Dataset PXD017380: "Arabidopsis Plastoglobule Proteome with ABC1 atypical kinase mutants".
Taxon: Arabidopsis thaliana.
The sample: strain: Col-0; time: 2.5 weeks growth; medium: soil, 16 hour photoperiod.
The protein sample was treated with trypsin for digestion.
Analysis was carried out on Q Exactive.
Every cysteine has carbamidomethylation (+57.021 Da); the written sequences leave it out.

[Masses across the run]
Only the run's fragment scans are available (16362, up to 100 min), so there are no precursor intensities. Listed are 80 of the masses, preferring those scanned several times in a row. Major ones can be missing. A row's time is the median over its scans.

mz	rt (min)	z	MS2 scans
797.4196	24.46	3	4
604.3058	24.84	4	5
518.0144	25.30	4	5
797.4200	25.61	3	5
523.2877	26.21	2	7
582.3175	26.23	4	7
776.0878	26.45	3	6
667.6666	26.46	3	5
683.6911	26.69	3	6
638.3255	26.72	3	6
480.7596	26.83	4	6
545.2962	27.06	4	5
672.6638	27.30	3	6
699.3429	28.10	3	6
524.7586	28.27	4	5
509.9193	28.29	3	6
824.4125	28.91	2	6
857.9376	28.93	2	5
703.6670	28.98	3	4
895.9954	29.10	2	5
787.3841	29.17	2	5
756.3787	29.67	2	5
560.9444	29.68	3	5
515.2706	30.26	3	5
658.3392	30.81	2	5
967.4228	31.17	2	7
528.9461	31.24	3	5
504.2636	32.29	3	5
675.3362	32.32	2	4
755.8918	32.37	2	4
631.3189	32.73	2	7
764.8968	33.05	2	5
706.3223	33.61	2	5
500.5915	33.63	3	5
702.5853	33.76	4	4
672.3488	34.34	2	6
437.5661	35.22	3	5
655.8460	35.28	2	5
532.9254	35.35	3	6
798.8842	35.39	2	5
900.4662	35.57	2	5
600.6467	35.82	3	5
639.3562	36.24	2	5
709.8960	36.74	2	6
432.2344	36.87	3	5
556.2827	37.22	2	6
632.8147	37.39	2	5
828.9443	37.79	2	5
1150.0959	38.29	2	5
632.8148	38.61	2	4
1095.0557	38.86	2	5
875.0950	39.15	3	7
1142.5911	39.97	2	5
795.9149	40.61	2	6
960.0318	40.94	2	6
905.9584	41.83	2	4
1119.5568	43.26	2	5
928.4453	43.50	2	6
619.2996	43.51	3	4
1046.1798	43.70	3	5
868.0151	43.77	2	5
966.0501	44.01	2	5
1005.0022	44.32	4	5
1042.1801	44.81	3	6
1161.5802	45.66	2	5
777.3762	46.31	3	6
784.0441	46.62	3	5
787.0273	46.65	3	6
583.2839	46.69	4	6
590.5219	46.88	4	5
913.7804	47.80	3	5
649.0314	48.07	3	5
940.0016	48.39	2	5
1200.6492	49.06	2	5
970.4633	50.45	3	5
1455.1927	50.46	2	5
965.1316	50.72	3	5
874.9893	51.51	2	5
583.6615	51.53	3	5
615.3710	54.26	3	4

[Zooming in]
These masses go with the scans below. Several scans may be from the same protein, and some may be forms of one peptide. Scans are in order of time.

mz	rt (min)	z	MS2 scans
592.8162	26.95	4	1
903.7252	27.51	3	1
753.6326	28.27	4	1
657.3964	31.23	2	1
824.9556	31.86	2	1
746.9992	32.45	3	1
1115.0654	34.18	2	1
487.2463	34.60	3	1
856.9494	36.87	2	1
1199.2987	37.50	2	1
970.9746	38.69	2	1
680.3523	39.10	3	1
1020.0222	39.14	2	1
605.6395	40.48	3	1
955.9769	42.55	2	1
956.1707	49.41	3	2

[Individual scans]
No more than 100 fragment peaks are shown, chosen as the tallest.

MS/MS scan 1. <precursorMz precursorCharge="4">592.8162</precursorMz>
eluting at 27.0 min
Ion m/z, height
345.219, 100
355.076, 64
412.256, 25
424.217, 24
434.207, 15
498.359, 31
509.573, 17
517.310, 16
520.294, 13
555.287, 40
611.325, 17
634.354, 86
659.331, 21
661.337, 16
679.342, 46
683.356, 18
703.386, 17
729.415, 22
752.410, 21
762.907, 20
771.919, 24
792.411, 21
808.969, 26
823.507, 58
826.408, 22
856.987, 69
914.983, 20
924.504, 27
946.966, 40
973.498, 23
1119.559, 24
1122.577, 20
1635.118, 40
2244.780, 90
Annotated peaks:
* 345.219 = y3
* 729.415 = y7
* 634.354 = y12 2+
* 771.919 = y14 2+
* 424.217 = b4
* 679.342 = b7
* 826.408 = b8
* 762.907 = y14-H2O 2+
* 661.337 = b7-H2O
* 946.966 = b18-H2O 2+
Ranking:
- PPQTPSAFM[+15.9949]KPRPSTPSSIPTK: 0.90
From: ATP synthase subunit delta', mitochondrial (At5g47030, Q96252)

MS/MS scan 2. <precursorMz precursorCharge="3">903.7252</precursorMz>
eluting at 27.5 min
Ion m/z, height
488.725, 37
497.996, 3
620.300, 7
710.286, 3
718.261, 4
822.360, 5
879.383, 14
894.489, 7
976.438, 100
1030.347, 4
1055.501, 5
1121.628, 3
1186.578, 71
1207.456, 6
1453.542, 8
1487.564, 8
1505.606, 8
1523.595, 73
Annotated peaks:
* 620.300 = y6
* 822.360 = y8
* 879.383 = y9
* 976.438 = y10
* 488.725 = y10 2+
* 1186.578 = y12
* 1207.456 = b11
* 1523.595 = b15
* 718.261 = b14-NH3 2+
Ranking:
- SNATSEDHDYSTSGAPLPGSDSAEASR: 0.60
From: Rhomboid-like protein 19 (RBL19, Q8LF05), if the peptide is right

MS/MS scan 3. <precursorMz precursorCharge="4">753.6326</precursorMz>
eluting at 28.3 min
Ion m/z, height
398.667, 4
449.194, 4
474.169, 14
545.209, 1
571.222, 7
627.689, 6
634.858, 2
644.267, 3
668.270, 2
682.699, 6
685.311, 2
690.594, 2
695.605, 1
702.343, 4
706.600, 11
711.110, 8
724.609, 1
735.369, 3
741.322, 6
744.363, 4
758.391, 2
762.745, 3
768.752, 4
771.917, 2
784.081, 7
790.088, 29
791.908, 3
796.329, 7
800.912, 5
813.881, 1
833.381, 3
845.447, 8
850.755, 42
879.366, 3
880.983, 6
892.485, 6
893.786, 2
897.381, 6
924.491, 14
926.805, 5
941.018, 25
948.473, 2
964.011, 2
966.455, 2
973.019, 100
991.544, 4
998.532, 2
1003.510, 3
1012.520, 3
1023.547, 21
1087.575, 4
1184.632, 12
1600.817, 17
Annotated peaks:
* 771.917 = y14 2+
* 845.447 = y15 2+
* 880.983 = y16 2+
* 924.491 = y17 2+
* 973.019 = y18 2+
* 1023.547 = y19 2+
* 682.699 = y19 3+
* 1087.575 = y20 2+
* 1184.632 = y22 2+
* 790.088 = y22 3+
* 711.110 = y26 4+
* 644.267 = b6
* 741.322 = b7
* 966.455 = b9
* 941.018 = y18-CH4SO 2+
* 964.011 = y18-H2O 2+
* 991.544 = y19-CH4SO 2+
* 474.169 = int PNM[+15.9949]D
* 571.222 = int PNM[+15.9949]DP
* 668.270 = int PNM[+15.9949]DPP
Ranking:
- VAPNM[+15.9949]DPPQTPSAFM[+15.9949]KPRPSTPSSIPTK: 0.90
From: ATP synthase subunit delta', mitochondrial (At5g47030, Q96252)

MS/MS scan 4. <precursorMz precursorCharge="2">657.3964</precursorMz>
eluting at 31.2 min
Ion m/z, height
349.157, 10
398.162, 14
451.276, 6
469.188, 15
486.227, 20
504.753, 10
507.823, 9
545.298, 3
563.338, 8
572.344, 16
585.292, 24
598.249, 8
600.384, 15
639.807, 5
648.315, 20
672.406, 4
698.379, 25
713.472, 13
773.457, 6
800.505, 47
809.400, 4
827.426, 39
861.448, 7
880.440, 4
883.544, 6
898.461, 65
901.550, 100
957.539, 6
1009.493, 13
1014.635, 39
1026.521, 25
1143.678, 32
Annotated peaks:
* 600.384 = y5
* 713.472 = y6
* 800.505 = y7
* 901.550 = y8
* 451.276 = y8 2+
* 1014.635 = y9
* 507.823 = y9 2+
* 1143.678 = y10
* 572.344 = y10 2+
* 957.539 = b9
* 883.544 = y8-H2O
* 563.338 = y10-H2O 2+
Ranking:
- GIEITSLSRPIK: 0.99
From: ADP-ribosyl cyclase/cyclic ADP-ribose hydrolase (B7U881)

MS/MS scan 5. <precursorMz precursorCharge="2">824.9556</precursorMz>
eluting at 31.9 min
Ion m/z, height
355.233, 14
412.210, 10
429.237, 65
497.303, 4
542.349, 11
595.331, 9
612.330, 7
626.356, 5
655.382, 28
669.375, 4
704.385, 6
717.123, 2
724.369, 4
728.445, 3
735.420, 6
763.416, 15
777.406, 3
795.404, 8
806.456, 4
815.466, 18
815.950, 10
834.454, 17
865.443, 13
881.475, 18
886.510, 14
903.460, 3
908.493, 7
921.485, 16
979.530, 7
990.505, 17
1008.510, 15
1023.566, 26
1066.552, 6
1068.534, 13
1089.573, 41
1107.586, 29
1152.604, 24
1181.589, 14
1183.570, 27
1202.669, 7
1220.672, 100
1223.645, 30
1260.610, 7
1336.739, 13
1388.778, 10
Annotated peaks:
* 728.445 = y7
* 815.466 = y8
* 886.510 = y9
* 1023.566 = y10
* 1152.604 = y11
* 1223.645 = y12
* 612.330 = y12 2+
* 1336.739 = y13
* 704.385 = y14 2+
* 497.303 = b6
* 626.356 = b7
* 763.416 = b8
* 834.454 = b9
* 921.485 = b10
* 1008.510 = b11
* 1107.586 = b12
* 1220.672 = b13
* 1388.778 = b15
* 903.460 = b10-H2O
* 990.505 = b11-H2O
* 1089.573 = b12-H2O
* 1202.669 = b13-H2O
* 735.420 = a8
* 806.456 = a9
* 815.950 = parent-H2O 2+
* 355.233 = int GLAL
Ranking:
- AGLALAEHASSVLPANK: 0.99
From: Uracil phosphoribosyltransferase, chloroplastic (UPP, Q9M336)

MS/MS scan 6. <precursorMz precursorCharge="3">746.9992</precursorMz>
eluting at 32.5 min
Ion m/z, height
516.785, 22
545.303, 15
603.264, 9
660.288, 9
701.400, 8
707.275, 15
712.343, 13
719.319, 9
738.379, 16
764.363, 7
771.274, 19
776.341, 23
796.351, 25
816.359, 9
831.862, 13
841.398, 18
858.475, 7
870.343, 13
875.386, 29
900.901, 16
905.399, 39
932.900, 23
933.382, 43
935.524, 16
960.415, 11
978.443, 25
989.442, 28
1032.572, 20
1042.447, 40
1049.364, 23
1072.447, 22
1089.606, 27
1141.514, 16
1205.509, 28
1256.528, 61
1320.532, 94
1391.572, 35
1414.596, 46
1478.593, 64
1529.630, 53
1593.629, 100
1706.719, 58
Annotated peaks:
* 719.319 = y6
* 776.341 = y7
* 1042.447 = y9
* 1205.509 = y10
* 603.264 = y10 2+
* 1320.532 = y11
* 796.351 = y14 2+
* 831.862 = y15 2+
* 875.386 = y16 2+
* 932.900 = y17 2+
* 989.442 = y18 2+
* 712.343 = y7-CH4SO
* 978.443 = y9-CH4SO
* 1141.514 = y10-CH4SO
* 900.901 = y17-CH4SO 2+
Ranking:
- FNIDSAGTIDYHEGNM[+15.9949]ADPR: 0.99
From: ADP-ribosyl cyclase/cyclic ADP-ribose hydrolase (B7U881)

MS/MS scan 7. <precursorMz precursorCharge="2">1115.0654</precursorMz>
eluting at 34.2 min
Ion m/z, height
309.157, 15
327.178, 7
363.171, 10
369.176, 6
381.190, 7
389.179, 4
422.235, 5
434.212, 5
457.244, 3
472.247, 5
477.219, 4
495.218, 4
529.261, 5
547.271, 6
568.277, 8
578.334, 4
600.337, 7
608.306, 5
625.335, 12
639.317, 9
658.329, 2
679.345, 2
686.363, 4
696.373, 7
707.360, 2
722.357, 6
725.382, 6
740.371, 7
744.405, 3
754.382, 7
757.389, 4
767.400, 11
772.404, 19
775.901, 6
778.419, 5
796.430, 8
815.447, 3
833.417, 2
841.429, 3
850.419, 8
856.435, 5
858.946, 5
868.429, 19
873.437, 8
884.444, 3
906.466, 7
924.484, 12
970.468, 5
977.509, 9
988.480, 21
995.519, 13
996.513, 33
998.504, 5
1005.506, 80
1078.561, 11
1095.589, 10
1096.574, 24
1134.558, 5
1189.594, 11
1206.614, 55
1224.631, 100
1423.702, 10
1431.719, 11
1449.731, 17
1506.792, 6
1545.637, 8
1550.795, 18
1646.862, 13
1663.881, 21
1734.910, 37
Annotated peaks:
* 495.218 = y4
* 679.345 = y6
* 1005.506 = y10
* 725.382 = b7
* 796.430 = b8
* 924.484 = b9
* 995.519 = b10
* 1096.574 = b11
* 1224.631 = b12
* 1449.731 = b15
* 1550.795 = b16
* 775.901 = b16 2+
* 1663.881 = b17
* 1734.910 = b18
* 998.504 = b20 2+
* 363.171 = y3-H2O
* 477.219 = y4-H2O
* 833.417 = y8-H2O
* 988.480 = y10-NH3
* 578.334 = b6-H2O
* 778.419 = b8-H2O
* 906.466 = b9-H2O
* 977.509 = b10-H2O
* 1078.561 = b11-H2O
* 1206.614 = b12-H2O
* 1431.719 = b15-H2O
* 767.400 = b16-NH3 2+
* 1646.862 = b17-NH3
* 858.946 = b18-H2O 2+
* 369.176 = int PAAE
* 568.277 = int PAAEAQ
Ranking:
- EVKPAAEAQATQPGATIANFTN: 0.99
From: Methionine aminopeptidase (AT9943_LOCUS1132, A0A7G2DUE0)

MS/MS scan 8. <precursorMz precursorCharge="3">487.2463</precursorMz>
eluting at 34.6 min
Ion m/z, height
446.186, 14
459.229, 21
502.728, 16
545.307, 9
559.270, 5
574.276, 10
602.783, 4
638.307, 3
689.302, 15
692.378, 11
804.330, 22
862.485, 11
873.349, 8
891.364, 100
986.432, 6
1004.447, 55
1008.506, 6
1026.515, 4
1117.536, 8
Annotated peaks:
* 574.276 = y4
* 689.302 = y5
* 804.330 = y6
* 891.364 = y7
* 446.186 = y7 2+
* 1004.447 = y8
* 502.728 = y8 2+
* 1117.536 = y9
* 559.270 = y9 2+
* 602.783 = y10 2+
* 638.307 = y11 2+
* 873.349 = y7-H2O
* 986.432 = y8-H2O
Ranking:
- AIASLLSDDDHFR: 0.99
From: 6,7-dimethyl-8-ribityllumazine synthase (At3g32930, Q9LHC4)

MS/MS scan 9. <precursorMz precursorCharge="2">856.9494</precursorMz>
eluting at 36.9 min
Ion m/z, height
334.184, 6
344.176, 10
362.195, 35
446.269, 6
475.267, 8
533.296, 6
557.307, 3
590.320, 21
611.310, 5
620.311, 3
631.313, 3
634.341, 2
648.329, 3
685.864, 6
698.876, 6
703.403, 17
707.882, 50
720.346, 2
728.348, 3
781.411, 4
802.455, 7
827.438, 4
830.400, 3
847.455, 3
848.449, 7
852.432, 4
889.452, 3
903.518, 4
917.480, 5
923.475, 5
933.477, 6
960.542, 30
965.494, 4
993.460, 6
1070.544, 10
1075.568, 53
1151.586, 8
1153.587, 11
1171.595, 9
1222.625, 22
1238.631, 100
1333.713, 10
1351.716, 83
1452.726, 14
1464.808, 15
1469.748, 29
Annotated peaks:
* 446.269 = y4
* 533.296 = y5
* 590.320 = y6
* 703.403 = y7
* 903.518 = y9
* 960.542 = y10
* 1075.568 = y11
* 1238.631 = y12
* 1351.716 = y13
* 1464.808 = y14
* 475.267 = b4
* 611.310 = y12-NH3 2+
* 1333.713 = y13-H2O
* 620.311 = b5-H2O
* 334.184 = a3
Ranking:
- M[+15.9949]TILYDGTVLGSAEVK: 0.99
From: hypothetical protein (AT9943_LOCUS12726, A0A7G2ERH4)

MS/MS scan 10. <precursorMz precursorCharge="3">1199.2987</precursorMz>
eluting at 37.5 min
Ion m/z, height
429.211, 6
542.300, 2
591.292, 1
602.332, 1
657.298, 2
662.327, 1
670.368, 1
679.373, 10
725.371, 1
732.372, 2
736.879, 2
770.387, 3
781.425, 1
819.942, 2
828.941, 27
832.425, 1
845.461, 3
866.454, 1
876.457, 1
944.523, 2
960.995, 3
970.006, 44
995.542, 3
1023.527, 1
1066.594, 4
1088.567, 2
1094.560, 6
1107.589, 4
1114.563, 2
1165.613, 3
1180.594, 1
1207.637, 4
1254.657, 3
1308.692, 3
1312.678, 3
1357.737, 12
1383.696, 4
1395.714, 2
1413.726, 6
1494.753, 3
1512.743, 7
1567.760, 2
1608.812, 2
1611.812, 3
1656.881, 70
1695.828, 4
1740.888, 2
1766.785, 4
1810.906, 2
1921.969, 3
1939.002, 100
Annotated peaks:
* 1254.657 = b23 2+
* 1107.589 = b21-H2O 2+
Ranking:
- AEYLVTGGTSFIDSHVIKSLLEFGHYVRTTVR: 0.30

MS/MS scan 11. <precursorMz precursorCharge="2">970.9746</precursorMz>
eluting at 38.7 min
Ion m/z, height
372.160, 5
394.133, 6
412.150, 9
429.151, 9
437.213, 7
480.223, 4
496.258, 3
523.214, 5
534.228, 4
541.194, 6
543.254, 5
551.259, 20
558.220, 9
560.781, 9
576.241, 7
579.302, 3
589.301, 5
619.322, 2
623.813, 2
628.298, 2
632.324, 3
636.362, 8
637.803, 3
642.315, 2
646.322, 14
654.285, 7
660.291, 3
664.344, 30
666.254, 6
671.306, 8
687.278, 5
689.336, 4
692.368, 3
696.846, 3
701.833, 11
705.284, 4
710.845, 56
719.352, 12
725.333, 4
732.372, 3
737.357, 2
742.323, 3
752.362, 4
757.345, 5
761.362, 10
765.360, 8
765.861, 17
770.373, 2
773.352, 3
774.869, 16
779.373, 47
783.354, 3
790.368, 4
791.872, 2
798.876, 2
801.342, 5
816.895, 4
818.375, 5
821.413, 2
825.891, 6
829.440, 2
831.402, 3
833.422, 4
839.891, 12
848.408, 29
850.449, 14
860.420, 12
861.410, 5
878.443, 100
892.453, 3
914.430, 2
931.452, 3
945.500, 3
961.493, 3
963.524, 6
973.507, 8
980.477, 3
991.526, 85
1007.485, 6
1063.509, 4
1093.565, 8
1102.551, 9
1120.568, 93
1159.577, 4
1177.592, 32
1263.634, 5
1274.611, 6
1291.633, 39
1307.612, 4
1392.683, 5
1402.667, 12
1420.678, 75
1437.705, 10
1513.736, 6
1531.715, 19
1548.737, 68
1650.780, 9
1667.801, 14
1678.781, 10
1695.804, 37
Annotated peaks: -
Ranking: no peptide assigned

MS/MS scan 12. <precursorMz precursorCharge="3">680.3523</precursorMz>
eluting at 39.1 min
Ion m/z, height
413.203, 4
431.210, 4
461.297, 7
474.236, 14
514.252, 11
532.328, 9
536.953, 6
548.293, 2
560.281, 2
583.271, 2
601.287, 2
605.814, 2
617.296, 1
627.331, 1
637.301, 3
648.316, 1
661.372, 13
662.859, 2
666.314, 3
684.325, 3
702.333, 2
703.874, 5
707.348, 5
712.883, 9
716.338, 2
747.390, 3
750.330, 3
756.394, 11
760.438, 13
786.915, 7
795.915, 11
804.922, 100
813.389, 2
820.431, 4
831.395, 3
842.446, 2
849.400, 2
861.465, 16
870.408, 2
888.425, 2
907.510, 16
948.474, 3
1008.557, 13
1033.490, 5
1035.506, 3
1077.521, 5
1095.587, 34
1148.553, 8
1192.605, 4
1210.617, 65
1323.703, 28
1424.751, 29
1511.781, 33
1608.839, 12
Annotated peaks:
* 532.328 = y4
* 661.372 = y5
* 760.438 = y6
* 907.510 = y7
* 1008.557 = y8
* 1095.587 = y9
* 548.293 = y9 2+
* 1210.617 = y10
* 605.814 = y10 2+
* 1323.703 = y11
* 1424.751 = y12
* 712.883 = y12 2+
* 1511.781 = y13
* 756.394 = y13 2+
* 1608.839 = y14
* 804.922 = y14 2+
* 861.465 = y15 2+
* 1192.605 = y10-H2O
* 703.874 = y12-H2O 2+
* 747.390 = y13-H2O 2+
* 795.915 = y14-H2O 2+
* 413.203 = b4-H2O
* 514.252 = int PSTLD
* 601.287 = int PSTLDS
Ranking:
- STELPSTLDSTFVEAWKK: 0.99
From: ATP synthase subunit delta', mitochondrial (At5g47030, Q96252)

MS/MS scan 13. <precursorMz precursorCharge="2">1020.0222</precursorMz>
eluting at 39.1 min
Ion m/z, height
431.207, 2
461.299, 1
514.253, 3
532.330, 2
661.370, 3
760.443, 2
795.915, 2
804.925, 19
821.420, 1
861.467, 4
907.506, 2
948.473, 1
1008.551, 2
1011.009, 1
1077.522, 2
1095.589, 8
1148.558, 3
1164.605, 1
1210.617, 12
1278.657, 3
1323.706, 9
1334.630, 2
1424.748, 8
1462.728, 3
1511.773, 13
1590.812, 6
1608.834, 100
The same neutral mass as scan 12, at another charge and at about the same time. The peaks in common include scan 12's y9, y10, y11, y12, y13, y14, y14 2+ and y15 2+.
Annotated peaks:
* 532.330 = y4
* 661.370 = y5
* 760.443 = y6
* 907.506 = y7
* 1008.551 = y8
* 1095.589 = y9
* 1210.617 = y10
* 1323.706 = y11
* 1424.748 = y12
* 1511.773 = y13
* 1608.834 = y14
* 804.925 = y14 2+
* 861.467 = y15 2+
* 431.207 = b4
* 1590.812 = y14-H2O
* 795.915 = y14-H2O 2+
* 1011.009 = parent-H2O 2+
* 514.253 = int PSTLD
Ranking:
- STELPSTLDSTFVEAWKK: 0.99
From: ATP synthase subunit delta', mitochondrial (At5g47030, Q96252)

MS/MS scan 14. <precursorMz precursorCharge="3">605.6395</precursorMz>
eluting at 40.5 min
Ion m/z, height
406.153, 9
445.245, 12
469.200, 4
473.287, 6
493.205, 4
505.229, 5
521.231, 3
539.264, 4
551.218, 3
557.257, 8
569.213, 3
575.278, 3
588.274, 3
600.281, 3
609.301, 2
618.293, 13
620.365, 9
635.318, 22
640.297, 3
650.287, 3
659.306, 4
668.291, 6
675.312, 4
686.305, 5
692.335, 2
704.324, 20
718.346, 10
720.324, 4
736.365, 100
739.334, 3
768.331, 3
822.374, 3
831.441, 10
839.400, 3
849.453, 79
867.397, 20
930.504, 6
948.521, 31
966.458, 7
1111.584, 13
Annotated peaks: -
Ranking: unidentified

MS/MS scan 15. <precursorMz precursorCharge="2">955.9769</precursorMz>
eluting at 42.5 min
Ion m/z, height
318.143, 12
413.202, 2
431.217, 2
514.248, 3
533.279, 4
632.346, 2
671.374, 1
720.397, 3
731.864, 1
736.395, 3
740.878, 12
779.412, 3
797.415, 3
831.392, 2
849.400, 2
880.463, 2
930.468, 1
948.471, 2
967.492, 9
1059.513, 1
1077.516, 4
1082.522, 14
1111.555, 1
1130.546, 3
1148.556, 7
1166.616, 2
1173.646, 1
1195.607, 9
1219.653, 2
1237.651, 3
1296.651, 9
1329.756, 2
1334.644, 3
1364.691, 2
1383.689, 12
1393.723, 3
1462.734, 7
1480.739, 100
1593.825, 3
Compared with scan 13, this peptide measures about 128.09 Da lighter. Recurring here: that scan's b4. Shifted by that mass: that scan's y5 to 533.279 (y4 here), y6 to 632.346 (y5 here), y7 to 779.412 (y6 here), y8 to 880.463 (y7 here), y9 to 967.492 (y8 here).
Annotated peaks:
* 533.279 = y4
* 632.346 = y5
* 779.412 = y6
* 880.463 = y7
* 967.492 = y8
* 1082.522 = y9
* 1195.607 = y10
* 1296.651 = y11
* 1383.689 = y12
* 1480.739 = y13
* 740.878 = y13 2+
* 1593.825 = y14
* 797.415 = y14 2+
* 431.217 = b4
* 1462.734 = y13-H2O
* 731.864 = y13-H2O 2+
* 413.202 = b4-H2O
Ranking:
- STELPSTLDSTFVEAWK: 0.99
From: ATP synthase subunit delta', mitochondrial (At5g47030, Q96252)

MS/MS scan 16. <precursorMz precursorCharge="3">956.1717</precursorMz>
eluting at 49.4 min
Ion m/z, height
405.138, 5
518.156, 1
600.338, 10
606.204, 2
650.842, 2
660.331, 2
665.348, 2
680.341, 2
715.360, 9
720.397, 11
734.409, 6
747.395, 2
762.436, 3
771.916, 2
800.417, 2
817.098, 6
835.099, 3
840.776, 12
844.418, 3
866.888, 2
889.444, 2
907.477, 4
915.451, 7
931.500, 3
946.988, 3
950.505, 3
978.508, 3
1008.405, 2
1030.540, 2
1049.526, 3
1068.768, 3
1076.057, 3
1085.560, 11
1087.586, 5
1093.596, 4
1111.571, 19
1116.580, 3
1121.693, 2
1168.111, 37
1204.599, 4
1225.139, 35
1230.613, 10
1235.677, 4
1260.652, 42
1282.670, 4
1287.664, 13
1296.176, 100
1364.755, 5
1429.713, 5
Annotated peaks:
* 660.331 = b7
* 1030.540 = b10
* 1230.613 = b12
* 1429.713 = b14
* 715.360 = b14 2+
* 771.916 = b15 2+
* 800.417 = b16 2+
* 1076.057 = b21 2+
* 1111.571 = b22 2+
* 1168.111 = b23 2+
* 1225.139 = b24 2+
* 1260.652 = b25 2+
* 1296.176 = b26 2+
* 1287.664 = b26-NH3 2+
* 950.505 = parent-NH3 3+
Ranking:
- LASATTDLEKAEAQIGVEVHSAINAALSG: 0.90
From: ATP synthase subunit delta', mitochondrial (At5g47030, Q96252)

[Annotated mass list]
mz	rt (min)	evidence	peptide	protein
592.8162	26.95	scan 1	PPQTPSAFM[+15.9949]KPRPSTPSSIPTK	At5g47030
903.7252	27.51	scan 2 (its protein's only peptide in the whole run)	SNATSEDHDYSTSGAPLPGSDSAEASR (uncertain)	RBL19, if the peptide is right (rests on one peptide)
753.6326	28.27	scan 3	VAPNM[+15.9949]DPPQTPSAFM[+15.9949]KPRPSTPSSIPTK	At5g47030
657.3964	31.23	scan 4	GIEITSLSRPIK	ADP-ribosyl cyclase/cyclic ADP-ribose hydrolase (B7U881)
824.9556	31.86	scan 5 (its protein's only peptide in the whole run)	AGLALAEHASSVLPANK	UPP (rests on one peptide)
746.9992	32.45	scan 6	FNIDSAGTIDYHEGNM[+15.9949]ADPR	ADP-ribosyl cyclase/cyclic ADP-ribose hydrolase (B7U881)
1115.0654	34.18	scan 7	EVKPAAEAQATQPGATIANFTN	Methionine aminopeptidase (A0A7G2DUE0)
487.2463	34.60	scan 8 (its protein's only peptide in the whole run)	AIASLLSDDDHFR	6,7-dimethyl-8-ribityllumazine synthase (Q9LHC4) (rests on one peptide)
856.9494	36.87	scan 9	M[+15.9949]TILYDGTVLGSAEVK	hypothetical protein (A0A7G2ERH4)
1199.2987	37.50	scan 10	AEYLVTGGTSFIDSHVIKSLLEFGHYVRTTVR (only a guess)	-
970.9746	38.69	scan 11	unassigned	-
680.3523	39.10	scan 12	STELPSTLDSTFVEAWKK	At5g47030
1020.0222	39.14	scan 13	STELPSTLDSTFVEAWKK	At5g47030
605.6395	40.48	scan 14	unassigned	-
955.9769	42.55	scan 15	STELPSTLDSTFVEAWK	At5g47030
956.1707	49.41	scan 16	LASATTDLEKAEAQIGVEVHSAINAALSG	At5g47030

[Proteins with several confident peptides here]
- Scans 1, 3, 12, 13, 15 and 16: 5 peptides of ATP synthase subunit delta', mitochondrial (At5g47030, Q96252). These scans cover residues 27-72 and 175-203 of its 203 residues.
- Scans 4 and 6: 2 peptides of ADP-ribosyl cyclase/cyclic ADP-ribose hydrolase (B7U881). These scans cover residues 48-67 and 76-87 of its 1093 residues.